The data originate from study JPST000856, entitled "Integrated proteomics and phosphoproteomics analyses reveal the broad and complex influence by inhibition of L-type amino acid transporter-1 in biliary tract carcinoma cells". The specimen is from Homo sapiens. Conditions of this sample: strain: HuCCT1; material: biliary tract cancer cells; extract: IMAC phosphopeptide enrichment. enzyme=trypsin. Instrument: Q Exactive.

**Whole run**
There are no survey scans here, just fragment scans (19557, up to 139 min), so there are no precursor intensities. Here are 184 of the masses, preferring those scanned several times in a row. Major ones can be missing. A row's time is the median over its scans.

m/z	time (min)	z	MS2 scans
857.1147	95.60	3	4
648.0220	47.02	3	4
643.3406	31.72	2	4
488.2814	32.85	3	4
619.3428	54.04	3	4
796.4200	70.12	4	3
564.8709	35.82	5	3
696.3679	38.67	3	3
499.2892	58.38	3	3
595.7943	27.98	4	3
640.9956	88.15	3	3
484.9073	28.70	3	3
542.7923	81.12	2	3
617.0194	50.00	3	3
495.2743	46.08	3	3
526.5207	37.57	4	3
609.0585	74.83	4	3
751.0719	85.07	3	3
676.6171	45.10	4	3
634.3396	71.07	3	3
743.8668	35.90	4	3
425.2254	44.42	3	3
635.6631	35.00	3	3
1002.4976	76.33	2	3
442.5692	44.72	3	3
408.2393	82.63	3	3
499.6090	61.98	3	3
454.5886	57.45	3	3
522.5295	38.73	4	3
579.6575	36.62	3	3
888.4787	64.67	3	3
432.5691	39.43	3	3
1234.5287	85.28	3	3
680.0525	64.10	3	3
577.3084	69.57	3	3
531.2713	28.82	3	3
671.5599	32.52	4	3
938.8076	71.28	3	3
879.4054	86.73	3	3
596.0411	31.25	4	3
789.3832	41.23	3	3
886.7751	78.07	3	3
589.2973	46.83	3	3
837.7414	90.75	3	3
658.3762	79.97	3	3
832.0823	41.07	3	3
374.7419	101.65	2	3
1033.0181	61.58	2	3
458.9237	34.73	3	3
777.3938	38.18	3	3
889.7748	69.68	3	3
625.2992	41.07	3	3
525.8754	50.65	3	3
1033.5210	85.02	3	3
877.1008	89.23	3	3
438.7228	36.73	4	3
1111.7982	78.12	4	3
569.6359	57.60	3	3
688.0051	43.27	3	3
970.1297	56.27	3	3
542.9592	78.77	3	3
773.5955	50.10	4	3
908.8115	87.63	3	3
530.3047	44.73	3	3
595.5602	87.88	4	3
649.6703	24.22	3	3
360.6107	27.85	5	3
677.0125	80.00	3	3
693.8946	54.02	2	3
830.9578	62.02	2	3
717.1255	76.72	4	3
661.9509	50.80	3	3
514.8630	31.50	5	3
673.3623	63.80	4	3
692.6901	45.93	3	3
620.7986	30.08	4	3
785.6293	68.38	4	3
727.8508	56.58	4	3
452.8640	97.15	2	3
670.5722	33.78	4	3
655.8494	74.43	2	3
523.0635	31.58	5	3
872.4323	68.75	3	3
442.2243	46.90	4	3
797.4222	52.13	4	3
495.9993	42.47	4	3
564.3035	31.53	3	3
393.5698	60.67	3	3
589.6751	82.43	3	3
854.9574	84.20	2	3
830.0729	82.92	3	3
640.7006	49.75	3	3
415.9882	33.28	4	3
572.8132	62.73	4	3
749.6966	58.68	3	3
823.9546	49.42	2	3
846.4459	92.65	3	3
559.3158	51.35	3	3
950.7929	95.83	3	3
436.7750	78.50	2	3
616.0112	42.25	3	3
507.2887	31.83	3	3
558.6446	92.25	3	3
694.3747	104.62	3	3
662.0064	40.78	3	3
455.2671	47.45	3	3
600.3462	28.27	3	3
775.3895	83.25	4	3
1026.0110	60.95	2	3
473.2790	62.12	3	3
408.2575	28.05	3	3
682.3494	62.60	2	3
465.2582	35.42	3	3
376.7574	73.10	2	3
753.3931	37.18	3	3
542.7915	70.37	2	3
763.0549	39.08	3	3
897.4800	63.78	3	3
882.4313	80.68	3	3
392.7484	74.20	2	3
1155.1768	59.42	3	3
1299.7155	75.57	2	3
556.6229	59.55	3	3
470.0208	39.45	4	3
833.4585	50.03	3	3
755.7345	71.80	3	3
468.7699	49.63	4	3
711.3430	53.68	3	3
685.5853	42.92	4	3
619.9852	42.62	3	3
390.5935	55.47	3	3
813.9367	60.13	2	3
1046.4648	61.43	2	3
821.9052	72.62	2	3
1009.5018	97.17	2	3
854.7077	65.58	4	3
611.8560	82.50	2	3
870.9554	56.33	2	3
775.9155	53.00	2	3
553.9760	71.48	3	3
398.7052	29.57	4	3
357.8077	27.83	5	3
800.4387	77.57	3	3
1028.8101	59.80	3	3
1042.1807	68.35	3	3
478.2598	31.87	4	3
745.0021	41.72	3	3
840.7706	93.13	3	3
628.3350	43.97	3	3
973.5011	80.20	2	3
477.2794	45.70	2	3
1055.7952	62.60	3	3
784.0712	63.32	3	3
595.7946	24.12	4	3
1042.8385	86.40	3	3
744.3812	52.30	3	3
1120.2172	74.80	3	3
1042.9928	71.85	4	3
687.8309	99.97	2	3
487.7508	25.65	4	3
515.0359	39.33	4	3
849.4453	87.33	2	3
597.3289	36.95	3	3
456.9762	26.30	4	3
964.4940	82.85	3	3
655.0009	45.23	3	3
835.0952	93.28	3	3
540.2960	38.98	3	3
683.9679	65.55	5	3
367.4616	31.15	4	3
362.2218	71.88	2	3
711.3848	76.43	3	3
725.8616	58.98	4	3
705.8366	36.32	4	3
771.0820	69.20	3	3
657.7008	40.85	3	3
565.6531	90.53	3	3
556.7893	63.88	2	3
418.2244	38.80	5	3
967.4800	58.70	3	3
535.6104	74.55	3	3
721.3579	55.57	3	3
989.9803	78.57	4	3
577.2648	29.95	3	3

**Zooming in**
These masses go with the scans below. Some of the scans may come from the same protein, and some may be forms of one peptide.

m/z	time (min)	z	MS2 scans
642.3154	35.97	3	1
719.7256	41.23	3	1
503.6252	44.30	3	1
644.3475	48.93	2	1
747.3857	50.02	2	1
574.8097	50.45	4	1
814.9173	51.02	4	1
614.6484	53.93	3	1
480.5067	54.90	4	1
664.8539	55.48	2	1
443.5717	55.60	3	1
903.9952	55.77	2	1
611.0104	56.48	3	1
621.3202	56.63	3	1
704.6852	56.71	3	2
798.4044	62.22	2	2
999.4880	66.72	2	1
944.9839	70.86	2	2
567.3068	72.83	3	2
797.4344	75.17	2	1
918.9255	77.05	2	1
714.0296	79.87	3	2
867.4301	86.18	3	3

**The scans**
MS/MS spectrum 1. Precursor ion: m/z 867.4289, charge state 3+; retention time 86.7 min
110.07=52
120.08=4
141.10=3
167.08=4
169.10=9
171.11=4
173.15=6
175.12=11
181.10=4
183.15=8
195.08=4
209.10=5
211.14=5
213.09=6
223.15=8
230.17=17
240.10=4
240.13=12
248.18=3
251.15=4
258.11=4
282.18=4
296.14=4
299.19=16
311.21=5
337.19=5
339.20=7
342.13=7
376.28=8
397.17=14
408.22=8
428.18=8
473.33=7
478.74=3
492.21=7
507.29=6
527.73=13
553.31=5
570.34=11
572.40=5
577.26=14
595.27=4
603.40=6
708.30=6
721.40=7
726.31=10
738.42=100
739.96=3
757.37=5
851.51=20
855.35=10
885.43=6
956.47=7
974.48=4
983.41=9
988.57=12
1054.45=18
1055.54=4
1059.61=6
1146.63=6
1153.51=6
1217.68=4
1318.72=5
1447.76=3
Leading candidate: (tmt)-DLVSGDSRSGSC(cam)SGQGRDSSK(tmt)
Confidence in the match: 0.30
Competing matches: (ac)-M(ox)AAGGPGAGSAAPVSSTSSLPLAALNMR (0.10)
The evidence is split between these peptides.
Fragment assignments (first sequence):
110.07=52 <?>
120.08=4 <?>
141.10=3 <?>
167.08=4 <?>
169.10=9 <?>
171.11=4 <?>
173.15=6 <?>
175.12=11 <?>
181.10=4 <?>
183.15=8 <?>
195.08=4 <?>
209.10=5 <?>
211.14=5 <?>
213.09=6 <?>
223.15=8 <y2-H2O++>
230.17=17 <whole tag>
240.10=4 <?>
240.13=12 <?>
248.18=3 <?>
251.15=4 <?>
258.11=4 <?>
282.18=4 <?>
296.14=4 <?>
299.19=16 <?>
311.21=5 <?>
337.19=5 <?>
339.20=7 <?>
342.13=7 <?>
376.28=8 <y1>
397.17=14 <?>
408.22=8 <?>
428.18=8 <?>
473.33=7 <?>
478.74=3 <?>
492.21=7 <?>
507.29=6 <?>
527.73=13 <?>
553.31=5 <?>
570.34=11 <?>
572.40=5 <?>
577.26=14 <?>
595.27=4 <?>
603.40=6 <?>
708.30=6 <?>
721.40=7 <?>
726.31=10 <?>
738.42=100 <?>
739.96=3 <?>
757.37=5 <?>
851.51=20 <?>
855.35=10 <?>
885.43=6 <?>
956.47=7 <?>
974.48=4 <?>
983.41=9 <?>
988.57=12 <?>
1054.45=18 <?>
1055.54=4 <?>
1059.61=6 <?>
1146.63=6 <?>
1153.51=6 <?>
1217.68=4 <?>
1318.72=5 <?>
1447.76=3 <?>

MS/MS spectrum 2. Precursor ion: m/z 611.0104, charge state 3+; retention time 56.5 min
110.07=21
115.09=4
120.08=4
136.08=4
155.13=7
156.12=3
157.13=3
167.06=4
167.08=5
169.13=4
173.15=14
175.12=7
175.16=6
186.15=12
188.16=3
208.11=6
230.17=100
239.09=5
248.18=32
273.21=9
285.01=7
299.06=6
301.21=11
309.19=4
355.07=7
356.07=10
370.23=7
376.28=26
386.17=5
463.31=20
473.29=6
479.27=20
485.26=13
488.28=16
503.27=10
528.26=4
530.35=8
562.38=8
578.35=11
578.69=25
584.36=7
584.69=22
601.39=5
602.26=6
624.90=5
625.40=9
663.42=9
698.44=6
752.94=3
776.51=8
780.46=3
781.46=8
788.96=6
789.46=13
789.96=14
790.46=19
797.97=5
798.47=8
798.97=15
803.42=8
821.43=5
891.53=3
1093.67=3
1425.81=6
Leading candidate: (tmt)-AS(ph)DK(tmt)DITVSK(tmt)
Confidence in the match: 0.99
Fragment assignments:
110.07=21 <?>
115.09=4 <?>
120.08=4 <?>
136.08=4 <?>
155.13=7 <?>
156.12=3 <?>
157.13=3 <?>
167.06=4 <?>
167.08=5 <?>
169.13=4 <?>
173.15=14 <?>
175.12=7 <?>
175.16=6 <?>
186.15=12 <?>
188.16=3 <?>
208.11=6 <?>
230.17=100 <whole tag>
239.09=5 <?>
248.18=32 <?>
273.21=9 <a1>
285.01=7 <?>
299.06=6 <?>
301.21=11 <b1>
309.19=4 <?>
355.07=7 <?>
356.07=10 <?>
370.23=7 <b2-H3PO4>
376.28=26 <y1>
386.17=5 <?>
463.31=20 <y2>
473.29=6 <?>
479.27=20 <b5-H3PO4++>
485.26=13 <b3-H3PO4>
488.28=16 <?>
503.27=10 <?>
528.26=4 <b5++>
530.35=8 <?>
562.38=8 <y3>
578.35=11 <precursor-H3PO4+++>
578.69=25 <?>
584.36=7 <?>
584.69=22 <?>
601.39=5 <?>
602.26=6 <?>
624.90=5 <y7++>
625.40=9 <?>
663.42=9 <y4>
698.44=6 <?>
752.94=3 <?>
776.51=8 <y5>
780.46=3 <?>
781.46=8 <?>
788.96=6 <?>
789.46=13 <?>
789.96=14 <?>
790.46=19 <?>
797.97=5 <?>
798.47=8 <?>
798.97=15 <?>
803.42=8 <?>
821.43=5 <?>
891.53=3 <y6>
1093.67=3 <?>
1425.81=6 <?>

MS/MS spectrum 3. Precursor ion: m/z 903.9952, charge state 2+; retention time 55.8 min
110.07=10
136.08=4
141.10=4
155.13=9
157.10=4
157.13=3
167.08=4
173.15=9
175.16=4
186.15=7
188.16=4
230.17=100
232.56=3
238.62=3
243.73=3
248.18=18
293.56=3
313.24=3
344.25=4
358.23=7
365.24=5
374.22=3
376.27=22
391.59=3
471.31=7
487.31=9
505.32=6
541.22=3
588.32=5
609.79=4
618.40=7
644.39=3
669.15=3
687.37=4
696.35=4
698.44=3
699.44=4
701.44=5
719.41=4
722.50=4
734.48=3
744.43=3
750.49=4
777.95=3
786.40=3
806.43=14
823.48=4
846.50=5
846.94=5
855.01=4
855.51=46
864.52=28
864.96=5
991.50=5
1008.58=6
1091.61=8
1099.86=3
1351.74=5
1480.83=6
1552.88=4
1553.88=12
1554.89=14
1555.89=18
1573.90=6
Leading candidate: (tmt)-YK(tmt)EET(ph)IEK(tmt)
Confidence in the match: 0.99
Fragment assignments:
110.07=10 <?>
136.08=4 <imm. Y>
141.10=4 <?>
155.13=9 <?>
157.10=4 <?>
157.13=3 <?>
167.08=4 <?>
173.15=9 <?>
175.16=4 <?>
186.15=7 <?>
188.16=4 <?>
230.17=100 <whole tag>
232.56=3 <?>
238.62=3 <?>
243.73=3 <?>
248.18=18 <?>
293.56=3 <?>
313.24=3 <?>
344.25=4 <?>
358.23=7 <?>
365.24=5 <a1>
374.22=3 <?>
376.27=22 <y1>
391.59=3 <?>
471.31=7 <?>
487.31=9 <y2-H2O>
505.32=6 <y2>
541.22=3 <?>
588.32=5 <?>
609.79=4 <?>
618.40=7 <y3>
644.39=3 <?>
669.15=3 <?>
687.37=4 <?>
696.35=4 <?>
698.44=3 <?>
699.44=4 <?>
701.44=5 <y4-H3PO4>
719.41=4 <?>
722.50=4 <a2>
734.48=3 <?>
744.43=3 <?>
750.49=4 <b2>
777.95=3 <?>
786.40=3 <?>
806.43=14 <?>
823.48=4 <?>
846.50=5 <?>
846.94=5 <?>
855.01=4 <precursor-H3PO4++>
855.51=46 <?>
864.52=28 <?>
864.96=5 <?>
991.50=5 <?>
1008.58=6 <b4>
1091.61=8 <b5-H3PO4>
1099.86=3 <?>
1351.74=5 <?>
1480.83=6 <?>
1552.88=4 <?>
1553.88=12 <?>
1554.89=14 <?>
1555.89=18 <?>
1573.90=6 <?>

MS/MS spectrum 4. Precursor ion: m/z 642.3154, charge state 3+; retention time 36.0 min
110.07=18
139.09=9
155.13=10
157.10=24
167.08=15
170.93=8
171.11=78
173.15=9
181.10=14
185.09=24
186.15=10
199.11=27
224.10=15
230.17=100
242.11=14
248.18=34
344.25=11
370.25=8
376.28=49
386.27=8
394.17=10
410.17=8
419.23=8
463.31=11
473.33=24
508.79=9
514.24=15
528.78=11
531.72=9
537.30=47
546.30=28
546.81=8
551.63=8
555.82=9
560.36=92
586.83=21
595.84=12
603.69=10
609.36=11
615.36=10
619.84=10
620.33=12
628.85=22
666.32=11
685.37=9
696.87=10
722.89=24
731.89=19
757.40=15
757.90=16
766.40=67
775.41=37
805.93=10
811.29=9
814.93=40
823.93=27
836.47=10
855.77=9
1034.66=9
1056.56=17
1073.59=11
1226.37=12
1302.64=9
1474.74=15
Leading candidate: not identified

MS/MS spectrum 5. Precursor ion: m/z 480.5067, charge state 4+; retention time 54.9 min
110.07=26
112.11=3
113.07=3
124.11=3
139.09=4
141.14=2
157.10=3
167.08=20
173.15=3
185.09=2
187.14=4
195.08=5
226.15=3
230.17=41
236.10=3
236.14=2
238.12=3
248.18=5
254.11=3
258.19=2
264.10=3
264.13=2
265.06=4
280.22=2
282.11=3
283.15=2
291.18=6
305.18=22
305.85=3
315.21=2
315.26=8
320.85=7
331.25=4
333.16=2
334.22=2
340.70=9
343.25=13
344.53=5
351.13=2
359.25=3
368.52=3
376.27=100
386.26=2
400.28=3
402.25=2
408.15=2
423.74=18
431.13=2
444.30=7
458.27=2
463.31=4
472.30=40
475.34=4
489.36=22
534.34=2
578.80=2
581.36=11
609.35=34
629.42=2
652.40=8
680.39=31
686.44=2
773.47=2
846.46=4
Leading candidate: (tmt)-IEHAPS(ph)PSSGGTLK(tmt)
Confidence in the match: 0.60
Competing matches: (tmt)-IEHAPSPSSGGT(ph)LK(tmt) (0.35)
The peaks do not settle the modification site.
Fragment assignments (first sequence):
110.07=26 <imm. H>
112.11=3 <?>
113.07=3 <?>
124.11=3 <?>
139.09=4 <?>
141.14=2 <?>
157.10=3 <internal-PS-CO>
167.08=20 <internal-PS-H2O>
173.15=3 <?>
185.09=2 <internal-PS>
187.14=4 <?>
195.08=5 <?>
226.15=3 <?>
230.17=41 <whole tag>
236.10=3 <?>
236.14=2 <?>
238.12=3 <?>
248.18=5 <?>
254.11=3 <?>
258.19=2 <?>
264.10=3 <?>
264.13=2 <?>
265.06=4 <internal-PS(ph)>
280.22=2 <?>
282.11=3 <?>
283.15=2 <?>
291.18=6 <?>
305.18=22 <b3++>
305.85=3 <?>
315.21=2 <y4-H2O++>
315.26=8 <a1>
320.85=7 <?>
331.25=4 <?>
333.16=2 <?>
334.22=2 <?>
340.70=9 <b4++>
343.25=13 <b1>
344.53=5 <?>
351.13=2 <?>
359.25=3 <y1-NH3>
368.52=3 <?>
376.27=100 <y1>
386.26=2 <?>
400.28=3 <?>
402.25=2 <?>
408.15=2 <?>
423.74=18 <b6-H3PO4++>
431.13=2 <?>
444.30=7 <a2>
458.27=2 <?>
463.31=4 <?>
472.30=40 <b2>
475.34=4 <?>
489.36=22 <y2>
534.34=2 <?>
578.80=2 <?>
581.36=11 <a3>
609.35=34 <b3>
629.42=2 <y4-H2O>
652.40=8 <a4>
680.39=31 <b4>
686.44=2 <y5-H2O>
773.47=2 <y6-H2O>
846.46=4 <b6-H3PO4>

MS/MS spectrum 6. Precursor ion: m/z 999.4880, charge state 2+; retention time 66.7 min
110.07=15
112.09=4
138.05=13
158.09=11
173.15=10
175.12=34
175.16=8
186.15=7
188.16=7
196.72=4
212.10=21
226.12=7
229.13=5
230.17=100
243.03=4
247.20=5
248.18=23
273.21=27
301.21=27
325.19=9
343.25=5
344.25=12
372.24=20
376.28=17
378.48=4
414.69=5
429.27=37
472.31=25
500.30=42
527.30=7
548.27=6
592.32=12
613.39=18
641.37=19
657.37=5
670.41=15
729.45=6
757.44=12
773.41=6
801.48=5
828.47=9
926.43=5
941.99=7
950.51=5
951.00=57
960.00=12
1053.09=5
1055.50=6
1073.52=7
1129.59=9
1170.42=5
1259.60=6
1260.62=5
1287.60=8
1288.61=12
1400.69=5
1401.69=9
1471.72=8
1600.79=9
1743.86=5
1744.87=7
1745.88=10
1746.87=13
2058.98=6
Leading candidate: (tmt)-AAGALGSAS(ph)SGSMPNLAAR
Confidence in the match: 0.40
Competing matches: (tmt)-AAGALGSASS(ph)GSMPNLAAR (0.40); (tmt)-AAGALGSASSGS(ph)MPNLAAR (0.20)
The peaks do not settle the modification site.
Fragment assignments (first sequence):
110.07=15 <?>
112.09=4 <imm. R-NH3>
138.05=13 <?>
158.09=11 <y1-NH3>
173.15=10 <?>
175.12=34 <y1>
175.16=8 <?>
186.15=7 <?>
188.16=7 <?>
196.72=4 <?>
212.10=21 <?>
226.12=7 <?>
229.13=5 <y2-NH3>
230.17=100 <whole tag>
243.03=4 <?>
247.20=5 <?>
248.18=23 <?>
273.21=27 <a1>
301.21=27 <b1>
325.19=9 <internal-PNL>
343.25=5 <?>
344.25=12 <a2>
372.24=20 <b2>
376.28=17 <?>
378.48=4 <?>
414.69=5 <?>
429.27=37 <b3>
472.31=25 <a4>
500.30=42 <b4>
527.30=7 <y5-NH3>
548.27=6 <?>
592.32=12 <?>
613.39=18 <b5>
641.37=19 <y6>
657.37=5 <?>
670.41=15 <b6>
729.45=6 <a7>
757.44=12 <b7>
773.41=6 <?>
801.48=5 <?>
828.47=9 <b8>
926.43=5 <?>
941.99=7 <?>
950.51=5 <precursor-H3PO4++>
951.00=57 <?>
960.00=12 <?>
1053.09=5 <?>
1055.50=6 <?>
1073.52=7 <?>
1129.59=9 <?>
1170.42=5 <?>
1259.60=6 <?>
1260.62=5 <?>
1287.60=8 <y14-H3PO4>
1288.61=12 <y14-H3PO4 iso1>
1400.69=5 <y15-H3PO4>
1401.69=9 <y15-H3PO4 iso1>
1471.72=8 <y16-H3PO4>
1600.79=9 <?>
1743.86=5 <?>
1744.87=7 <?>
1745.88=10 <?>
1746.87=13 <?>
2058.98=6 <?>

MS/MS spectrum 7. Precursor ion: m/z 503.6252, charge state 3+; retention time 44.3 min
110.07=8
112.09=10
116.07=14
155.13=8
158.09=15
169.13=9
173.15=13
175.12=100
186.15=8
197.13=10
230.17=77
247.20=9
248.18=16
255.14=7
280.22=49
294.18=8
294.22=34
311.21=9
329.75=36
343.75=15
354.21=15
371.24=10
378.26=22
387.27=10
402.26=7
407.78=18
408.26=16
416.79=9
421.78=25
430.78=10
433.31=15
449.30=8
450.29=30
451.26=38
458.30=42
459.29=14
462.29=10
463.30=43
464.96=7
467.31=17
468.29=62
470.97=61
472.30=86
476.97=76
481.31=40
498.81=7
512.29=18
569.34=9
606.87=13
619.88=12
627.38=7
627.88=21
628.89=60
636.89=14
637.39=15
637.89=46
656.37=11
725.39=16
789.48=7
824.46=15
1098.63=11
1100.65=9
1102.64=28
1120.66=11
Leading candidate: (tmt)-K(tmt)VS(ph)STPPVR
Confidence in the match: 0.90
Competing matches: (tmt)-K(tmt)VSS(ph)TPPVR (0.10)
The peaks do not settle the modification site.
Fragment assignments (first sequence):
110.07=8 <?>
112.09=10 <imm. R-NH3>
116.07=14 <?>
155.13=8 <?>
158.09=15 <y1-NH3>
169.13=9 <?>
173.15=13 <?>
175.12=100 <y1>
186.15=8 <?>
197.13=10 <?>
230.17=77 <whole tag>
247.20=9 <?>
248.18=16 <?>
255.14=7 <?>
280.22=49 <?>
294.18=8 <internal-PPV>
294.22=34 <b1++>
311.21=9 <?>
329.75=36 <?>
343.75=15 <b2++>
354.21=15 <y3-NH3>
371.24=10 <y3>
378.26=22 <b3-H3PO4++>
387.27=10 <?>
402.26=7 <?>
407.78=18 <?>
408.26=16 <?>
416.79=9 <?>
421.78=25 <b4-H3PO4++>
430.78=10 <?>
433.31=15 <?>
449.30=8 <?>
450.29=30 <?>
451.26=38 <y4-NH3>
458.30=42 <?>
459.29=14 <?>
462.29=10 <?>
463.30=43 <?>
464.96=7 <?>
467.31=17 <?>
468.29=62 <y4>
470.97=61 <precursor-H3PO4+++>
472.30=86 <b5-H3PO4++>
476.97=76 <?>
481.31=40 <?>
498.81=7 <?>
512.29=18 <b5-H2O++>
569.34=9 <y5>
606.87=13 <?>
619.88=12 <?>
627.38=7 <?>
627.88=21 <?>
628.89=60 <?>
636.89=14 <?>
637.39=15 <?>
637.89=46 <?>
656.37=11 <y6>
725.39=16 <y7-H3PO4>
789.48=7 <?>
824.46=15 <y8-H3PO4>
1098.63=11 <?>
1100.65=9 <?>
1102.64=28 <?>
1120.66=11 <?>

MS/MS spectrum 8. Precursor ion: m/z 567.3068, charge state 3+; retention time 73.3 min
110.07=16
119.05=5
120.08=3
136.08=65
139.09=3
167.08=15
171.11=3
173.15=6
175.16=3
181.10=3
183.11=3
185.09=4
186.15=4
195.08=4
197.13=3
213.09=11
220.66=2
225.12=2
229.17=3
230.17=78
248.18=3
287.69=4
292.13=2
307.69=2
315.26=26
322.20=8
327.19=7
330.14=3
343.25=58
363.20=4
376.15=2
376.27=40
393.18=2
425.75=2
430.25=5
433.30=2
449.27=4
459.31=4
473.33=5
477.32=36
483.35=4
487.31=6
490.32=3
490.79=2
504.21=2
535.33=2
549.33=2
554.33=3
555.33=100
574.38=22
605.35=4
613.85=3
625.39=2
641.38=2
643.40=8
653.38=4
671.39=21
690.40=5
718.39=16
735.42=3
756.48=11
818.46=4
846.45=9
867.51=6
Leading candidate: no confident match

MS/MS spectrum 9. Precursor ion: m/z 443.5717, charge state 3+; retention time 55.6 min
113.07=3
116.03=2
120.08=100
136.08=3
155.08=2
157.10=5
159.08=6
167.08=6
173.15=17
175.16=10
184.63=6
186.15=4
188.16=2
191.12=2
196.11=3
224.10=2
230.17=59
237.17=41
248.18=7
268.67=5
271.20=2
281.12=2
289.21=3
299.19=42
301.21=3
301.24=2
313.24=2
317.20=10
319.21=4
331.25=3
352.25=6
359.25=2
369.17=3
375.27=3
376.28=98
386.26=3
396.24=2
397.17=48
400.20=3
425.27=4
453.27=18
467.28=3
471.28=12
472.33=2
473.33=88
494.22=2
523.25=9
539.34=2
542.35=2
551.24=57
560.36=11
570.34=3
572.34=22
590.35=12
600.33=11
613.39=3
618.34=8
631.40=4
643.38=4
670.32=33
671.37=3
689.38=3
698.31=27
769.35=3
Leading candidate: (tmt)-S(ph)PGFASPK(tmt)
Confidence in the match: 0.99
Fragment assignments:
113.07=3 <?>
116.03=2 <?>
120.08=100 <imm. F>
136.08=3 <?>
155.08=2 <internal-PG>
157.10=5 <?>
159.08=6 <internal-AS>
167.08=6 <?>
173.15=17 <?>
175.16=10 <?>
184.63=6 <?>
186.15=4 <?>
188.16=2 <?>
191.12=2 <?>
196.11=3 <?>
224.10=2 <?>
230.17=59 <whole tag>
237.17=41 <y2++>
248.18=7 <?>
268.67=5 <?>
271.20=2 <?>
281.12=2 <?>
289.21=3 <?>
299.19=42 <?>
301.21=3 <?>
301.24=2 <?>
313.24=2 <?>
317.20=10 <?>
319.21=4 <?>
331.25=3 <?>
352.25=6 <?>
359.25=2 <y1-NH3>
369.17=3 <a1>
375.27=3 <?>
376.28=98 <y1>
386.26=3 <?>
396.24=2 <b2-H3PO4>
397.17=48 <b1>
400.20=3 <?>
425.27=4 <?>
453.27=18 <b3-H3PO4>
467.28=3 <?>
471.28=12 <?>
472.33=2 <?>
473.33=88 <y2>
494.22=2 <b2>
523.25=9 <a3>
539.34=2 <?>
542.35=2 <y3-H2O>
551.24=57 <b3>
560.36=11 <y3>
570.34=3 <?>
572.34=22 <?>
590.35=12 <?>
600.33=11 <b4-H3PO4>
613.39=3 <y4-H2O>
618.34=8 <?>
631.40=4 <y4>
643.38=4 <?>
670.32=33 <a4>
671.37=3 <b5-H3PO4>
689.38=3 <?>
698.31=27 <b4>
769.35=3 <b5>

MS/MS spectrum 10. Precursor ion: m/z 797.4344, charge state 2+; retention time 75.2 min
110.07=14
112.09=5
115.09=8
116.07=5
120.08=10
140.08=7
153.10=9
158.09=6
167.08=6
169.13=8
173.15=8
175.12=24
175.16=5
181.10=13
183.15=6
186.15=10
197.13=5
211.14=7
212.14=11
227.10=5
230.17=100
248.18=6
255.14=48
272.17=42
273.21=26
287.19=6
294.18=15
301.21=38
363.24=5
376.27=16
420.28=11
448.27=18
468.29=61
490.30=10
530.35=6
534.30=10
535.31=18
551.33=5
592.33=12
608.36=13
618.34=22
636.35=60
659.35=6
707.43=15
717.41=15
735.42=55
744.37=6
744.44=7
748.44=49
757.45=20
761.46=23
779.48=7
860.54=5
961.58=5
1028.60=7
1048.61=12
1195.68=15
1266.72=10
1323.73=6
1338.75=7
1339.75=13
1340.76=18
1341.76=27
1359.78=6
Leading candidate: (tmt)-AFSTVPLT(ph)PVPR
Confidence in the match: 0.99
Fragment assignments:
110.07=14 <?>
112.09=5 <imm. R-NH3>
115.09=8 <?>
116.07=5 <?>
120.08=10 <imm. F>
140.08=7 <?>
153.10=9 <?>
158.09=6 <y1-NH3>
167.08=6 <?>
169.13=8 <internal-VP-CO>
173.15=8 <?>
175.12=24 <y1>
175.16=5 <?>
181.10=13 <?>
183.15=6 <internal-PL-CO>
186.15=10 <?>
197.13=5 <internal-VP>
211.14=7 <internal-PL>
212.14=11 <?>
227.10=5 <?>
230.17=100 <whole tag>
248.18=6 <?>
255.14=48 <y2-NH3>
272.17=42 <y2>
273.21=26 <a1>
287.19=6 <?>
294.18=15 <internal-PVP>
301.21=38 <b1>
363.24=5 <?>
376.27=16 <?>
420.28=11 <a2>
448.27=18 <b2>
468.29=61 <y4>
490.30=10 <?>
530.35=6 <?>
534.30=10 <?>
535.31=18 <b3>
551.33=5 <y5-H3PO4>
592.33=12 <?>
608.36=13 <a4>
618.34=22 <b4-H2O>
636.35=60 <b4>
659.35=6 <?>
707.43=15 <a5>
717.41=15 <b5-H2O>
735.42=55 <b5>
744.37=6 <?>
744.44=7 <?>
748.44=49 <precursor-H3PO4++>
757.45=20 <?>
761.46=23 <y7-H3PO4>
779.48=7 <?>
860.54=5 <y8-H3PO4>
961.58=5 <y9-H3PO4>
1028.60=7 <b8-H3PO4>
1048.61=12 <y10-H3PO4>
1195.68=15 <y11-H3PO4>
1266.72=10 <?>
1323.73=6 <?>
1338.75=7 <?>
1339.75=13 <?>
1340.76=18 <?>
1341.76=27 <?>
1359.78=6 <?>

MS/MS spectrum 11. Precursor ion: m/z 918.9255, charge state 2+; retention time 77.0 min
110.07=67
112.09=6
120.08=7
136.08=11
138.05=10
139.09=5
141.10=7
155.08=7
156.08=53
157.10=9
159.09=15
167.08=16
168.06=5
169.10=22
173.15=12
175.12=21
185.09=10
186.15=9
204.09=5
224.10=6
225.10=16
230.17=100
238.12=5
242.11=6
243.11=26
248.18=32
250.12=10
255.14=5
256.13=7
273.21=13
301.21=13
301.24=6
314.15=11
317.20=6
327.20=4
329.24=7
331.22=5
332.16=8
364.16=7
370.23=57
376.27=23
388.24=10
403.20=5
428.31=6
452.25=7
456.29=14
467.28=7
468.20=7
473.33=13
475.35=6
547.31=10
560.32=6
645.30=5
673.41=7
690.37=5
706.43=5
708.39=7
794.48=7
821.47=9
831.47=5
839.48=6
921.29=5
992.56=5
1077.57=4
Leading candidate: (tmt)-AS(ph)PPSGLWSPAYASH
Confidence in the match: 0.90
Competing matches: (tmt)-ASPPSGLWS(ph)PAYASH (0.05)
The peaks do not settle the modification site.
Fragment assignments (first sequence):
110.07=67 <imm. H>
112.09=6 <?>
120.08=7 <?>
136.08=11 <imm. Y>
138.05=10 <?>
139.09=5 <?>
141.10=7 <?>
155.08=7 <?>
156.08=53 <y1>
157.10=9 <?>
159.09=15 <imm. W>
167.08=16 <?>
168.06=5 <?>
169.10=22 <?>
173.15=12 <?>
175.12=21 <?>
185.09=10 <?>
186.15=9 <?>
204.09=5 <?>
224.10=6 <internal-PSG-H2O>
225.10=16 <y2-H2O>
230.17=100 <whole tag>
238.12=5 <internal-SPA-H2O>
242.11=6 <internal-PSG>
243.11=26 <y2>
248.18=32 <?>
250.12=10 <?>
255.14=5 <?>
256.13=7 <internal-SPA>
273.21=13 <a1>
301.21=13 <b1>
301.24=6 <?>
314.15=11 <y3>
317.20=6 <?>
327.20=4 <?>
329.24=7 <?>
331.22=5 <?>
332.16=8 <internal-PAY>
364.16=7 <?>
370.23=57 <b2-H3PO4>
376.27=23 <?>
388.24=10 <?>
403.20=5 <internal-PAYA>
428.31=6 <?>
452.25=7 <internal-PPSGL>
456.29=14 <?>
467.28=7 <b3-H3PO4>
468.20=7 <b2>
473.33=13 <?>
475.35=6 <?>
547.31=10 <?>
560.32=6 <?>
645.30=5 <y6>
673.41=7 <?>
690.37=5 <?>
706.43=5 <?>
708.39=7 <b6-H3PO4>
794.48=7 <?>
821.47=9 <b7-H3PO4>
831.47=5 <?>
839.48=6 <?>
921.29=5 <?>
992.56=5 <?>
1077.57=4 <?>

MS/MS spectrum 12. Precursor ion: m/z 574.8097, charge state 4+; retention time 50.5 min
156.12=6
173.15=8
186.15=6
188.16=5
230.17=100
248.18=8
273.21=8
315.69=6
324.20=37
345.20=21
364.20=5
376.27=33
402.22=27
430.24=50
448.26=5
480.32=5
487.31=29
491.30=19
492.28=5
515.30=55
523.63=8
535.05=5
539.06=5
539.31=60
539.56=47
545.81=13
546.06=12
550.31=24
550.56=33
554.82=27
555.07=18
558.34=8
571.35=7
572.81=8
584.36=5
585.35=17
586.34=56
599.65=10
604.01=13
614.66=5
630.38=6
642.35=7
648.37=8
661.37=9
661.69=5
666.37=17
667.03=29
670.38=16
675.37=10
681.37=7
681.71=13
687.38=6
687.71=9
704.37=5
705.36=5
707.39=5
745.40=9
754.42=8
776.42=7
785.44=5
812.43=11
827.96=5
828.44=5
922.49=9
Leading candidate: (tmt)-DGLAPEK(tmt)TS(ph)PDRDK(tmt)
Confidence in the match: 0.85
Competing matches: (tmt)-DGLAPEK(tmt)T(ph)SPDRDK(tmt) (0.15)
The peaks do not settle the modification site.
Fragment assignments (first sequence):
156.12=6 <?>
173.15=8 <?>
186.15=6 <?>
188.16=5 <?>
230.17=100 <whole tag>
248.18=8 <?>
273.21=8 <?>
315.69=6 <y3-NH3++>
324.20=37 <y3++>
345.20=21 <b1>
364.20=5 <?>
376.27=33 <y1>
402.22=27 <b2>
430.24=50 <y5++>
448.26=5 <?>
480.32=5 <?>
487.31=29 <a3>
491.30=19 <y2>
492.28=5 <?>
515.30=55 <b3>
523.63=8 <?>
535.05=5 <?>
539.06=5 <?>
539.31=60 <?>
539.56=47 <?>
545.81=13 <?>
546.06=12 <?>
550.31=24 <precursor-H3PO4++++>
550.56=33 <precursor-H3PO4++++ iso1>
554.82=27 <?>
555.07=18 <?>
558.34=8 <a4>
571.35=7 <?>
572.81=8 <?>
584.36=5 <internal-PEK(tmt)>
585.35=17 <b7++>
586.34=56 <b4>
599.65=10 <?>
604.01=13 <?>
614.66=5 <?>
630.38=6 <y3-NH3>
642.35=7 <?>
648.37=8 <?>
661.37=9 <?>
661.69=5 <?>
666.37=17 <?>
667.03=29 <?>
670.38=16 <b9-H3PO4++>
675.37=10 <?>
681.37=7 <?>
681.71=13 <?>
687.38=6 <?>
687.71=9 <?>
704.37=5 <?>
705.36=5 <?>
707.39=5 <?>
745.40=9 <y4-NH3>
754.42=8 <?>
776.42=7 <b11-H3PO4++>
785.44=5 <?>
812.43=11 <b6>
827.96=5 <?>
828.44=5 <?>
922.49=9 <?>

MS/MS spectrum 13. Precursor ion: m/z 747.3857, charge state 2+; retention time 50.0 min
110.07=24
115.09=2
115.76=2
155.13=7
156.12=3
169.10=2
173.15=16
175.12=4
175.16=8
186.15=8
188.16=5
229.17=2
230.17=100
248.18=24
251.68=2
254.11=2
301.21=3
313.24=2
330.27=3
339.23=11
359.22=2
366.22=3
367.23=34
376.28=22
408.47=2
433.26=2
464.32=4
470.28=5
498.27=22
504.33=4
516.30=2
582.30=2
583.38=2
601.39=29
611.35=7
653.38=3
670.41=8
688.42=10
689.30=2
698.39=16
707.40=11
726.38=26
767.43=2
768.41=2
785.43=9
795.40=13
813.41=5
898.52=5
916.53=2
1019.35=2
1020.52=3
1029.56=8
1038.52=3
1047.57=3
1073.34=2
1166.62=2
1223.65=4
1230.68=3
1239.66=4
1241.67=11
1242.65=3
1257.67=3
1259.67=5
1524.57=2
Leading candidate: (tmt)-HMLDS(ph)PQK(tmt)
Confidence in the match: 0.99
Fragment assignments:
110.07=24 <imm. H>
115.09=2 <?>
115.76=2 <?>
155.13=7 <?>
156.12=3 <?>
169.10=2 <?>
173.15=16 <?>
175.12=4 <?>
175.16=8 <?>
186.15=8 <?>
188.16=5 <?>
229.17=2 <?>
230.17=100 <whole tag>
248.18=24 <?>
251.68=2 <?>
254.11=2 <?>
301.21=3 <?>
313.24=2 <?>
330.27=3 <?>
339.23=11 <a1>
359.22=2 <?>
366.22=3 <?>
367.23=34 <b1>
376.28=22 <y1>
408.47=2 <?>
433.26=2 <?>
464.32=4 <?>
470.28=5 <a2>
498.27=22 <b2>
504.33=4 <y2>
516.30=2 <?>
582.30=2 <?>
583.38=2 <y3-H2O>
601.39=29 <y3>
611.35=7 <b3>
653.38=3 <?>
670.41=8 <y4-H3PO4>
688.42=10 <?>
689.30=2 <?>
698.39=16 <precursor-H3PO4++>
707.40=11 <?>
726.38=26 <b4>
767.43=2 <?>
768.41=2 <?>
785.43=9 <y5-H3PO4>
795.40=13 <b5-H3PO4>
813.41=5 <?>
898.52=5 <y6-H3PO4>
916.53=2 <?>
1019.35=2 <?>
1020.52=3 <b7-H3PO4>
1029.56=8 <y7-H3PO4>
1038.52=3 <?>
1047.57=3 <?>
1073.34=2 <?>
1166.62=2 <?>
1223.65=4 <?>
1230.68=3 <?>
1239.66=4 <?>
1241.67=11 <?>
1242.65=3 <?>
1257.67=3 <?>
1259.67=5 <?>
1524.57=2 <?>

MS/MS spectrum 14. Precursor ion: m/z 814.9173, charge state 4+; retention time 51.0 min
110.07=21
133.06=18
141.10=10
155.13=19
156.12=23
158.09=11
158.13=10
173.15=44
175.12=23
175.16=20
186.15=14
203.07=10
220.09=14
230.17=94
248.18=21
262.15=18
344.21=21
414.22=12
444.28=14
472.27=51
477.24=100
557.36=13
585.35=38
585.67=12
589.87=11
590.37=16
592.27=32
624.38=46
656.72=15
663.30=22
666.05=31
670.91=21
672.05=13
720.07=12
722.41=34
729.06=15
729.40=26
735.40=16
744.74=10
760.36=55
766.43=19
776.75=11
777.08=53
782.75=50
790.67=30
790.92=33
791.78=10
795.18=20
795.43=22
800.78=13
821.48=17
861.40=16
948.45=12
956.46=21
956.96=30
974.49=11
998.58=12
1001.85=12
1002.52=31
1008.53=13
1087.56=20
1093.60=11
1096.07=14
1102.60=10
Leading candidate: (tmt)-NQIHVK(tmt)SPPREGS(ph)QGELTPAN(deam)SQSR
Confidence in the match: 0.90
Fragment assignments:
110.07=21 <imm. H>
133.06=18 <?>
141.10=10 <?>
155.13=19 <?>
156.12=23 <?>
158.09=11 <y1-NH3>
158.13=10 <?>
173.15=44 <?>
175.12=23 <y1>
175.16=20 <?>
186.15=14 <?>
203.07=10 <?>
220.09=14 <?>
230.17=94 <whole tag>
248.18=21 <?>
262.15=18 <y2>
344.21=21 <b1>
414.22=12 <?>
444.28=14 <a2>
472.27=51 <b2>
477.24=100 <y4>
557.36=13 <a3>
585.35=38 <b3>
585.67=12 <?>
589.87=11 <b6++>
590.37=16 <?>
592.27=32 <y5>
624.38=46 <b7-H2O++>
656.72=15 <?>
663.30=22 <y6>
666.05=31 <?>
670.91=21 <?>
672.05=13 <?>
720.07=12 <?>
722.41=34 <b4>
729.06=15 <?>
729.40=26 <?>
735.40=16 <?>
744.74=10 <?>
760.36=55 <y7>
766.43=19 <?>
776.75=11 <?>
777.08=53 <?>
782.75=50 <?>
790.67=30 <?>
790.92=33 <?>
791.78=10 <?>
795.18=20 <?>
795.43=22 <?>
800.78=13 <?>
821.48=17 <b5>
861.40=16 <y8>
948.45=12 <?>
956.46=21 <?>
956.96=30 <?>
974.49=11 <y9>
998.58=12 <?>
1001.85=12 <?>
1002.52=31 <?>
1008.53=13 <?>
1087.56=20 <?>
1093.60=11 <?>
1096.07=14 <?>
1102.60=10 <?>

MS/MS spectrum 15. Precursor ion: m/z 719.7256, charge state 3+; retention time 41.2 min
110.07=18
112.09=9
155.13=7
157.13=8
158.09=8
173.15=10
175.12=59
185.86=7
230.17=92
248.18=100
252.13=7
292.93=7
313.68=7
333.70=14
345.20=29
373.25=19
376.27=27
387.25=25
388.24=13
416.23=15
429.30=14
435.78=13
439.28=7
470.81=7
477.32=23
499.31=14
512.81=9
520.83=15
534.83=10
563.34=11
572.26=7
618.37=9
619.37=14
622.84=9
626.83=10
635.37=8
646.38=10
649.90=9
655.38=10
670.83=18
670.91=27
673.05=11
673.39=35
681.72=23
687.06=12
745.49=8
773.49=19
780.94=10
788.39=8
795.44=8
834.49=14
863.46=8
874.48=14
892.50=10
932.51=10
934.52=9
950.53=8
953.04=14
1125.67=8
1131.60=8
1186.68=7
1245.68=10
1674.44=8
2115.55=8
Leading candidate: (tmt)-DAK(tmt)PPTGPSPAT(ph)PARR
Confidence in the match: 0.85
Competing matches: (tmt)-DAK(tmt)PPTGPS(ph)PATPARR (0.15)
The peaks do not settle the modification site.
Fragment assignments (first sequence):
110.07=18 <?>
112.09=9 <imm. R-NH3>
155.13=7 <?>
157.13=8 <?>
158.09=8 <y1-NH3>
173.15=10 <?>
175.12=59 <y1>
185.86=7 <?>
230.17=92 <whole tag>
248.18=100 <?>
252.13=7 <?>
292.93=7 <?>
313.68=7 <?>
333.70=14 <?>
345.20=29 <b1>
373.25=19 <?>
376.27=27 <?>
387.25=25 <b3++>
388.24=13 <a2>
416.23=15 <b2>
429.30=14 <?>
435.78=13 <b4++>
439.28=7 <?>
470.81=7 <?>
477.32=23 <?>
499.31=14 <y4>
512.81=9 <?>
520.83=15 <?>
534.83=10 <b6++>
563.34=11 <b7++>
572.26=7 <?>
618.37=9 <?>
619.37=14 <?>
622.84=9 <?>
626.83=10 <?>
635.37=8 <?>
646.38=10 <b9-H2O++>
649.90=9 <?>
655.38=10 <b9++>
670.83=18 <?>
670.91=27 <?>
673.05=11 <?>
673.39=35 <?>
681.72=23 <?>
687.06=12 <precursor-H3PO4+++>
745.49=8 <a3>
773.49=19 <b3>
780.94=10 <b12-H3PO4++>
788.39=8 <?>
795.44=8 <?>
834.49=14 <?>
863.46=8 <?>
874.48=14 <?>
892.50=10 <?>
932.51=10 <?>
934.52=9 <y9-H3PO4>
950.53=8 <?>
953.04=14 <?>
1125.67=8 <b7>
1131.60=8 <?>
1186.68=7 <?>
1245.68=10 <?>
1674.44=8 <?>
2115.55=8 <?>

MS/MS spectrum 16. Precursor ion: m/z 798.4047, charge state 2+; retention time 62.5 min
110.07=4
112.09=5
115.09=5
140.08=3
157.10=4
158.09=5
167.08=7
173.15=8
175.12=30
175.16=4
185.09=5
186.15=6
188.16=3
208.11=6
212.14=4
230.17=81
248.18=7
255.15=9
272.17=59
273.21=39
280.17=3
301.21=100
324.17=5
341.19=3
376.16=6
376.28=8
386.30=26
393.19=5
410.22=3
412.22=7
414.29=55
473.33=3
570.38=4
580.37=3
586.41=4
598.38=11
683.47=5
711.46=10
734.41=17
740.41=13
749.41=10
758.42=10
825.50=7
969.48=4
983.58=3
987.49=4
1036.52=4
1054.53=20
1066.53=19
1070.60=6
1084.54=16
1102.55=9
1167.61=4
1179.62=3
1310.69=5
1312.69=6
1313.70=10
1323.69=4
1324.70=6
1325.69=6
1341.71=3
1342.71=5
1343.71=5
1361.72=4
Leading candidate: (tmt)-ALPSLNTGSSS(ph)PR
Confidence in the match: 0.95
Fragment assignments:
110.07=4 <?>
112.09=5 <imm. R-NH3>
115.09=5 <?>
140.08=3 <?>
157.10=4 <internal-PS-CO>
158.09=5 <y1-NH3>
167.08=7 <internal-PS-H2O>
173.15=8 <?>
175.12=30 <y1>
175.16=4 <?>
185.09=5 <internal-PS>
186.15=6 <?>
188.16=3 <?>
208.11=6 <?>
212.14=4 <?>
230.17=81 <whole tag>
248.18=7 <?>
255.15=9 <y2-NH3>
272.17=59 <y2>
273.21=39 <a1>
280.17=3 <?>
301.21=100 <b1>
324.17=5 <?>
341.19=3 <y3-H3PO4>
376.16=6 <?>
376.28=8 <?>
386.30=26 <a2>
393.19=5 <?>
410.22=3 <?>
412.22=7 <internal-PSLN>
414.29=55 <b2>
473.33=3 <?>
570.38=4 <a4>
580.37=3 <b4-H2O>
586.41=4 <?>
598.38=11 <b4>
683.47=5 <a5>
711.46=10 <b5>
734.41=17 <?>
740.41=13 <?>
749.41=10 <precursor-H3PO4++>
758.42=10 <?>
825.50=7 <b6>
969.48=4 <?>
983.58=3 <b8>
987.49=4 <y10-H3PO4>
1036.52=4 <?>
1054.53=20 <?>
1066.53=19 <?>
1070.60=6 <b9>
1084.54=16 <y11-H3PO4>
1102.55=9 <?>
1167.61=4 <?>
1179.62=3 <?>
1310.69=5 <?>
1312.69=6 <?>
1313.70=10 <?>
1323.69=4 <?>
1324.70=6 <?>
1325.69=6 <?>
1341.71=3 <?>
1342.71=5 <?>
1343.71=5 <?>
1361.72=4 <?>

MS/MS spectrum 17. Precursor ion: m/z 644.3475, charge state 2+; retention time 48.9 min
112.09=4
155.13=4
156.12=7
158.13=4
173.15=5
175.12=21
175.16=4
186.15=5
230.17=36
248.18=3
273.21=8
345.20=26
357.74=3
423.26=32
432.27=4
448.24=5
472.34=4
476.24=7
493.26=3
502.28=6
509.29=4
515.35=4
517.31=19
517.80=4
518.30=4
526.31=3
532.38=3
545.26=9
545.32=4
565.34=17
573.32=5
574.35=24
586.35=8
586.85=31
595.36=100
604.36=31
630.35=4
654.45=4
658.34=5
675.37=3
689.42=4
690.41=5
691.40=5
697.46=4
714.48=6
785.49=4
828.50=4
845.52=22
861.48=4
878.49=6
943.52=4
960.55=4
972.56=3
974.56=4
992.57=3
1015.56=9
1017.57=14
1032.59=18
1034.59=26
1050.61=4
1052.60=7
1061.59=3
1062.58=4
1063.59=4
Leading candidate: unknown

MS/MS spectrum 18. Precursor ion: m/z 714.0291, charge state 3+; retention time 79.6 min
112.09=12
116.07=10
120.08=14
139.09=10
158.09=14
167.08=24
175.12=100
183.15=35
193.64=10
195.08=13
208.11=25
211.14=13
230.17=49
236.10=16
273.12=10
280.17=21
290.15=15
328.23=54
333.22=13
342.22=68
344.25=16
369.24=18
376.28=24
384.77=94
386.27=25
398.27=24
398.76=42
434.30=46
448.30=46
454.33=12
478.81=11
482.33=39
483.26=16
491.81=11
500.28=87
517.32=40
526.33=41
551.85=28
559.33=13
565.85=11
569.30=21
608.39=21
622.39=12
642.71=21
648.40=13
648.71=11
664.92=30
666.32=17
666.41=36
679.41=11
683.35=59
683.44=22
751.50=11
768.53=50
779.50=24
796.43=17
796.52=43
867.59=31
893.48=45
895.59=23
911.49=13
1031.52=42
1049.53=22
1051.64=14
Leading candidate: (tmt)-RIPSIVSS(ph)PLNS(ph)PLDR
Confidence in the match: 0.95
Fragment assignments:
112.09=12 <imm. R-NH3>
116.07=10 <?>
120.08=14 <?>
139.09=10 <?>
158.09=14 <y1-NH3>
167.08=24 <?>
175.12=100 <y1>
183.15=35 <internal-IP-CO>
193.64=10 <b1++>
195.08=13 <?>
208.11=25 <?>
211.14=13 <internal-IP>
230.17=49 <whole tag>
236.10=16 <?>
273.12=10 <y2-NH3>
280.17=21 <?>
290.15=15 <y2>
328.23=54 <?>
333.22=13 <b4-H2O++>
342.22=68 <b4++>
344.25=16 <?>
369.24=18 <?>
376.28=24 <?>
384.77=94 <?>
386.27=25 <b1>
398.27=24 <?>
398.76=42 <b5++>
434.30=46 <?>
448.30=46 <b6++>
454.33=12 <?>
478.81=11 <?>
482.33=39 <b2-NH3>
483.26=16 <y4-NH3>
491.81=11 <b7++>
500.28=87 <y4>
517.32=40 <?>
526.33=41 <b8-H3PO4++>
551.85=28 <?>
559.33=13 <?>
565.85=11 <?>
569.30=21 <y5-H3PO4>
608.39=21 <?>
622.39=12 <?>
642.71=21 <?>
648.40=13 <?>
648.71=11 <?>
664.92=30 <?>
666.32=17 <?>
666.41=36 <b4-NH3>
679.41=11 <?>
683.35=59 <y6-H3PO4>
683.44=22 <b4>
751.50=11 <?>
768.53=50 <a5>
779.50=24 <b5-NH3>
796.43=17 <y7-H3PO4>
796.52=43 <b5>
867.59=31 <a6>
893.48=45 <y8-H3PO4>
895.59=23 <b6>
911.49=13 <?>
1031.52=42 <?>
1049.53=22 <?>
1051.64=14 <b8-H3PO4>

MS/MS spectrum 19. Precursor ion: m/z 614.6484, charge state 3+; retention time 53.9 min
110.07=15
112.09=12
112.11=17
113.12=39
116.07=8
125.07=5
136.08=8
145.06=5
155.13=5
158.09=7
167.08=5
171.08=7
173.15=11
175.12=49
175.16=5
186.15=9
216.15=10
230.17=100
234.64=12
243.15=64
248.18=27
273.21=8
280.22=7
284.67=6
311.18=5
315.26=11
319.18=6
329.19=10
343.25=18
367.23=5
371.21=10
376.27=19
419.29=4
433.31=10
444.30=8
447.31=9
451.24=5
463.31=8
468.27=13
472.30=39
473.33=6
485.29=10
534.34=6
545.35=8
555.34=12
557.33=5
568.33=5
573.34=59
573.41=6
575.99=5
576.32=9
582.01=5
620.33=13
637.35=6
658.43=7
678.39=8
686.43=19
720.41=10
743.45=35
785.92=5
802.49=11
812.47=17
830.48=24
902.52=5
Leading candidate: (tmt)-LETLGSASTST(ph)PGRR
Confidence in the match: 0.95
Fragment assignments:
110.07=15 <?>
112.09=12 <imm. R-NH3>
112.11=17 <?>
113.12=39 <?>
116.07=8 <?>
125.07=5 <?>
136.08=8 <?>
145.06=5 <internal-GS>
155.13=5 <?>
158.09=7 <y1-NH3>
167.08=5 <?>
171.08=7 <?>
173.15=11 <?>
175.12=49 <y1>
175.16=5 <?>
186.15=9 <?>
216.15=10 <?>
230.17=100 <whole tag>
234.64=12 <y4-NH3++>
243.15=64 <y4++>
248.18=27 <?>
273.21=8 <?>
280.22=7 <?>
284.67=6 <y5-H3PO4++>
311.18=5 <internal-PGR>
315.26=11 <a1>
319.18=6 <?>
329.19=10 <?>
343.25=18 <b1>
367.23=5 <?>
371.21=10 <y3-NH3>
376.27=19 <?>
419.29=4 <?>
433.31=10 <?>
444.30=8 <a2>
447.31=9 <?>
451.24=5 <?>
463.31=8 <?>
468.27=13 <y4-NH3>
472.30=39 <b2>
473.33=6 <?>
485.29=10 <y4>
534.34=6 <?>
545.35=8 <a3>
555.34=12 <b3-H2O>
557.33=5 <?>
568.33=5 <y5-H3PO4>
573.34=59 <b3>
573.41=6 <?>
575.99=5 <?>
576.32=9 <?>
582.01=5 <?>
620.33=13 <?>
637.35=6 <?>
658.43=7 <a4>
678.39=8 <?>
686.43=19 <b4>
720.41=10 <?>
743.45=35 <b5>
785.92=5 <?>
802.49=11 <a6>
812.47=17 <b6-H2O>
830.48=24 <b6>
902.52=5 <?>

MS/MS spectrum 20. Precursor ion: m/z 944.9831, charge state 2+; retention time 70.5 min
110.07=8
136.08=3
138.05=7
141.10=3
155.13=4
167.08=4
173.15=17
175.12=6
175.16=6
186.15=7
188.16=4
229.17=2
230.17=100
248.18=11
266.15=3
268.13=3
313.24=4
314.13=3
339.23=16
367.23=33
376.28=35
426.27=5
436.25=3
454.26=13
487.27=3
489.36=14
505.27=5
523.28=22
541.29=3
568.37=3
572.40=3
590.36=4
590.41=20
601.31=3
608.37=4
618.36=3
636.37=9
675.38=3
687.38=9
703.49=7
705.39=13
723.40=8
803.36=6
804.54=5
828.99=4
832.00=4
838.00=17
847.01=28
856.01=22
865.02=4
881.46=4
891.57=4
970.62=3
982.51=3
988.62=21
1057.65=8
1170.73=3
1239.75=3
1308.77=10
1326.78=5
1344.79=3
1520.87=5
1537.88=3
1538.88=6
Leading candidate: (tmt)-HSS(ph)IS(ph)PSTLTLK(tmt)
Confidence in the match: 0.95
Competing matches: (tmt)-HS(ph)SIS(ph)PSTLTLK(tmt) (0.05)
The peaks do not settle the modification site.
Fragment assignments (first sequence):
110.07=8 <imm. H>
136.08=3 <?>
138.05=7 <?>
141.10=3 <?>
155.13=4 <?>
167.08=4 <?>
173.15=17 <?>
175.12=6 <?>
175.16=6 <?>
186.15=7 <?>
188.16=4 <?>
229.17=2 <?>
230.17=100 <whole tag>
248.18=11 <?>
266.15=3 <?>
268.13=3 <?>
313.24=4 <?>
314.13=3 <?>
339.23=16 <a1>
367.23=33 <b1>
376.28=35 <y1>
426.27=5 <a2>
436.25=3 <b2-H2O>
454.26=13 <b2>
487.27=3 <?>
489.36=14 <y2>
505.27=5 <?>
523.28=22 <b3-H3PO4>
541.29=3 <?>
568.37=3 <?>
572.40=3 <y3-H2O>
590.36=4 <?>
590.41=20 <y3>
601.31=3 <?>
608.37=4 <?>
618.36=3 <?>
636.37=9 <b4-H3PO4>
675.38=3 <?>
687.38=9 <?>
703.49=7 <y4>
705.39=13 <?>
723.40=8 <?>
803.36=6 <b5-H3PO4>
804.54=5 <y5>
828.99=4 <?>
832.00=4 <?>
838.00=17 <?>
847.01=28 <?>
856.01=22 <?>
865.02=4 <?>
881.46=4 <?>
891.57=4 <y6>
970.62=3 <y7-H2O>
982.51=3 <?>
988.62=21 <y7>
1057.65=8 <y8-H3PO4>
1170.73=3 <y9-H3PO4>
1239.75=3 <?>
1308.77=10 <?>
1326.78=5 <?>
1344.79=3 <?>
1520.87=5 <?>
1537.88=3 <?>
1538.88=6 <?>

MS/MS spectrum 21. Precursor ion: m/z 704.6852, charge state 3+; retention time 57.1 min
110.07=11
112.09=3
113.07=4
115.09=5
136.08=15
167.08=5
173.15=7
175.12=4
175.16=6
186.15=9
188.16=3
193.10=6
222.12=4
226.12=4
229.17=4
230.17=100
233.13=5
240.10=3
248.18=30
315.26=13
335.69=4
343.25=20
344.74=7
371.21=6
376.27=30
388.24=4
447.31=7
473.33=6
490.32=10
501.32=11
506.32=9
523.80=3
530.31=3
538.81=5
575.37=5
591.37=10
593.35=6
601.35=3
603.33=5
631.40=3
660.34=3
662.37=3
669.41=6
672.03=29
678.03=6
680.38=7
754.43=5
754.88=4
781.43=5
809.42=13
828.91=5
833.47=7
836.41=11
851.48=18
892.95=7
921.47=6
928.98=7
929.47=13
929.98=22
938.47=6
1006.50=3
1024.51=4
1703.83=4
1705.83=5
Leading candidate: (tmt)-LYSSEES(ph)RPYTNK(tmt)
Confidence in the match: 0.99
Fragment assignments:
110.07=11 <?>
112.09=3 <imm. R-NH3>
113.07=4 <?>
115.09=5 <?>
136.08=15 <imm. Y>
167.08=5 <?>
173.15=7 <?>
175.12=4 <?>
175.16=6 <?>
186.15=9 <?>
188.16=3 <?>
193.10=6 <?>
222.12=4 <?>
226.12=4 <?>
229.17=4 <?>
230.17=100 <whole tag>
233.13=5 <?>
240.10=3 <?>
248.18=30 <?>
315.26=13 <a1>
335.69=4 <?>
343.25=20 <b1>
344.74=7 <?>
371.21=6 <?>
376.27=30 <y1>
388.24=4 <?>
447.31=7 <?>
473.33=6 <?>
490.32=10 <y2>
501.32=11 <?>
506.32=9 <b2>
523.80=3 <?>
530.31=3 <?>
538.81=5 <y7-H3PO4++>
575.37=5 <?>
591.37=10 <y3>
593.35=6 <b3>
601.35=3 <?>
603.33=5 <y8-H3PO4++>
631.40=3 <?>
660.34=3 <?>
662.37=3 <b4-H2O>
669.41=6 <?>
672.03=29 <precursor-H3PO4+++>
678.03=6 <?>
680.38=7 <b4>
754.43=5 <y4>
754.88=4 <y11-H3PO4++>
781.43=5 <a5>
809.42=13 <b5>
828.91=5 <?>
833.47=7 <y5-H2O>
836.41=11 <y12-H3PO4++>
851.48=18 <y5>
892.95=7 <?>
921.47=6 <?>
928.98=7 <?>
929.47=13 <?>
929.98=22 <?>
938.47=6 <b6>
1006.50=3 <?>
1024.51=4 <?>
1703.83=4 <?>
1705.83=5 <?>

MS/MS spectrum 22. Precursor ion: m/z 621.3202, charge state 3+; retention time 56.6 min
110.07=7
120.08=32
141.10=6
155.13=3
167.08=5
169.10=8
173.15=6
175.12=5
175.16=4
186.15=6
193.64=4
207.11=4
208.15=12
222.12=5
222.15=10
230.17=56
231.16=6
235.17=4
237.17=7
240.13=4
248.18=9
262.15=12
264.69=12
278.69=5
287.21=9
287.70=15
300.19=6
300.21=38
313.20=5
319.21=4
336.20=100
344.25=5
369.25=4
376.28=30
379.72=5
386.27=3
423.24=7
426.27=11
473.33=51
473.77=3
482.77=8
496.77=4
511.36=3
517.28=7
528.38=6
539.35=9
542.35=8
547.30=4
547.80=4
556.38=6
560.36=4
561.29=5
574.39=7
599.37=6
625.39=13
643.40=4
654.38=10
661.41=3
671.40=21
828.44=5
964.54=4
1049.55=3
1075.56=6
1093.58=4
Leading candidate: (tmt)-RGLN(deam)S(ph)SFETSPK(tmt)
Confidence in the match: 0.85
Fragment assignments:
110.07=7 <?>
120.08=32 <imm. F>
141.10=6 <?>
155.13=3 <?>
167.08=5 <?>
169.10=8 <?>
173.15=6 <?>
175.12=5 <?>
175.16=4 <?>
186.15=6 <?>
193.64=4 <b1++>
207.11=4 <?>
208.15=12 <?>
222.12=5 <?>
222.15=10 <b2++>
230.17=56 <whole tag>
231.16=6 <?>
235.17=4 <?>
237.17=7 <y2++>
240.13=4 <?>
248.18=9 <?>
262.15=12 <?>
264.69=12 <?>
278.69=5 <b3++>
287.21=9 <?>
287.70=15 <?>
300.19=6 <?>
300.21=38 <?>
313.20=5 <?>
319.21=4 <?>
336.20=100 <b4++>
344.25=5 <?>
369.25=4 <?>
376.28=30 <y1>
379.72=5 <?>
386.27=3 <b1>
423.24=7 <?>
426.27=11 <b2-NH3>
473.33=51 <y2>
473.77=3 <?>
482.77=8 <?>
496.77=4 <?>
511.36=3 <?>
517.28=7 <?>
528.38=6 <a3>
539.35=9 <b3-NH3>
542.35=8 <y3-H2O>
547.30=4 <?>
547.80=4 <?>
556.38=6 <b3>
560.36=4 <y3>
561.29=5 <?>
574.39=7 <?>
599.37=6 <?>
625.39=13 <?>
643.40=4 <y4-H2O>
654.38=10 <b4-NH3>
661.41=3 <y4>
671.40=21 <b4>
828.44=5 <?>
964.54=4 <?>
1049.55=3 <?>
1075.56=6 <?>
1093.58=4 <y8-H3PO4>

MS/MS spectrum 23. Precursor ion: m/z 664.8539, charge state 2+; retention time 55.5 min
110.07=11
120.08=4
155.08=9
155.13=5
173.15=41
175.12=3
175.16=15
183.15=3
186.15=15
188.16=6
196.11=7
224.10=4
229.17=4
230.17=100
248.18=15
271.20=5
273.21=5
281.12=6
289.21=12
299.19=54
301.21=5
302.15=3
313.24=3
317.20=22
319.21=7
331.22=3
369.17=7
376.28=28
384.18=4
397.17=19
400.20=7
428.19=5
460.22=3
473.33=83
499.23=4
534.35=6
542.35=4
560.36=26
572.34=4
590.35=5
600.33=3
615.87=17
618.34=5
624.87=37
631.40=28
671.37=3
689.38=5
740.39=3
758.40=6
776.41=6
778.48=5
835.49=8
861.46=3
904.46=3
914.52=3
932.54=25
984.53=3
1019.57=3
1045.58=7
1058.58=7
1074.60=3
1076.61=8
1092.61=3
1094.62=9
The same neutral mass as scan 9, at another charge and at about the same time. Shared peaks include scan 9's b1, y1, y2, y3 and y4.
Leading candidate: (tmt)-S(ph)PGFASPK(tmt)
Confidence in the match: 0.99
Fragment assignments:
110.07=11 <?>
120.08=4 <imm. F>
155.08=9 <?>
155.13=5 <?>
173.15=41 <?>
175.12=3 <?>
175.16=15 <?>
183.15=3 <?>
186.15=15 <?>
188.16=6 <?>
196.11=7 <?>
224.10=4 <?>
229.17=4 <?>
230.17=100 <whole tag>
248.18=15 <?>
271.20=5 <?>
273.21=5 <?>
281.12=6 <?>
289.21=12 <?>
299.19=54 <?>
301.21=5 <?>
302.15=3 <internal-PGF>
313.24=3 <?>
317.20=22 <?>
319.21=7 <?>
331.22=3 <?>
369.17=7 <a1>
376.28=28 <y1>
384.18=4 <?>
397.17=19 <b1>
400.20=7 <?>
428.19=5 <?>
460.22=3 <internal-PGFAS>
473.33=83 <y2>
499.23=4 <?>
534.35=6 <?>
542.35=4 <y3-H2O>
560.36=26 <y3>
572.34=4 <?>
590.35=5 <?>
600.33=3 <b4-H3PO4>
615.87=17 <precursor-H3PO4++>
618.34=5 <?>
624.87=37 <?>
631.40=28 <y4>
671.37=3 <b5-H3PO4>
689.38=5 <?>
740.39=3 <?>
758.40=6 <b6-H3PO4>
776.41=6 <?>
778.48=5 <?>
835.49=8 <y6>
861.46=3 <?>
904.46=3 <?>
914.52=3 <y7-H2O>
932.54=25 <y7>
984.53=3 <?>
1019.57=3 <?>
1045.58=7 <?>
1058.58=7 <?>
1074.60=3 <?>
1076.61=8 <?>
1092.61=3 <?>
1094.62=9 <?>

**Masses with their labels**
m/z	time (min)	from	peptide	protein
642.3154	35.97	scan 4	no label	-
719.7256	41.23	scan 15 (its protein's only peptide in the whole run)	(tmt)-DAK(tmt)PPTGPSPAT(ph)PARR (site uncertain)	P2RY2 (rests on one peptide)
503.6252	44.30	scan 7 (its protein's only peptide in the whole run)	(tmt)-K(tmt)VS(ph)STPPVR (site uncertain)	PCNX3 (rests on one peptide)
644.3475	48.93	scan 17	no label	-
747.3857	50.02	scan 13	(tmt)-HMLDS(ph)PQK(tmt)	SLF2
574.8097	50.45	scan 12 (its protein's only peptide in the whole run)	(tmt)-DGLAPEK(tmt)TS(ph)PDRDK(tmt) (site uncertain)	RSRC2 (rests on one peptide)
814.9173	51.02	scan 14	(tmt)-NQIHVK(tmt)SPPREGS(ph)QGELTPAN(deam)SQSR	GPS1
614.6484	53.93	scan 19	(tmt)-LETLGSASTST(ph)PGRR	CDCA5
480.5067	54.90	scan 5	(tmt)-IEHAPS(ph)PSSGGTLK(tmt) (site uncertain)	CDK13
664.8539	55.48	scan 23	(tmt)-S(ph)PGFASPK(tmt)	NUP153
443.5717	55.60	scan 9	(tmt)-S(ph)PGFASPK(tmt)	NUP153
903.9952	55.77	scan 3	(tmt)-YK(tmt)EET(ph)IEK(tmt)	RPL26
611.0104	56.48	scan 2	(tmt)-AS(ph)DK(tmt)DITVSK(tmt)	NUP153
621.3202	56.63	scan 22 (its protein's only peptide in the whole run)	(tmt)-RGLN(deam)S(ph)SFETSPK(tmt)	VRK3 (rests on one peptide)
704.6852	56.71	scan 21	(tmt)-LYSSEES(ph)RPYTNK(tmt)	CDK13
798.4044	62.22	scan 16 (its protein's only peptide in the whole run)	(tmt)-ALPSLNTGSSS(ph)PR	TRAFD1 (rests on one peptide)
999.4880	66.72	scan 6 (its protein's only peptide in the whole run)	(tmt)-AAGALGSAS(ph)SGSMPNLAAR (site uncertain)	FRMD4A (rests on one peptide)
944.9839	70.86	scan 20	(tmt)-HSS(ph)IS(ph)PSTLTLK(tmt) (site uncertain)	CDK13
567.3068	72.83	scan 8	no label	-
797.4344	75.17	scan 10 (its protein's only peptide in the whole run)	(tmt)-AFSTVPLT(ph)PVPR	CIZ1 (rests on one peptide)
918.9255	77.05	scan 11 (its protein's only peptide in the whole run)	(tmt)-AS(ph)PPSGLWSPAYASH (site uncertain)	NUP210 (rests on one peptide)
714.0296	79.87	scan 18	(tmt)-RIPSIVSS(ph)PLNS(ph)PLDR	NUP153
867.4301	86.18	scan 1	(tmt)-DLVSGDSRSGSC(cam)SGQGRDSSK(tmt) (only a guess)	-

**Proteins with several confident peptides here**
- Scans 2, 9, 18 and 23: 3 peptides of Nuclear pore complex protein Nup153 (NUP153, P49790). These scans cover residues 191-200, 327-342 and 614-621 of its 1475 residues.
- Scans 5, 20 and 21: 3 peptides of Cyclin-dependent kinase 13 (CDK13, Q14004). These scans cover residues 435-446, 520-533 and 861-873 of its 1512 residues.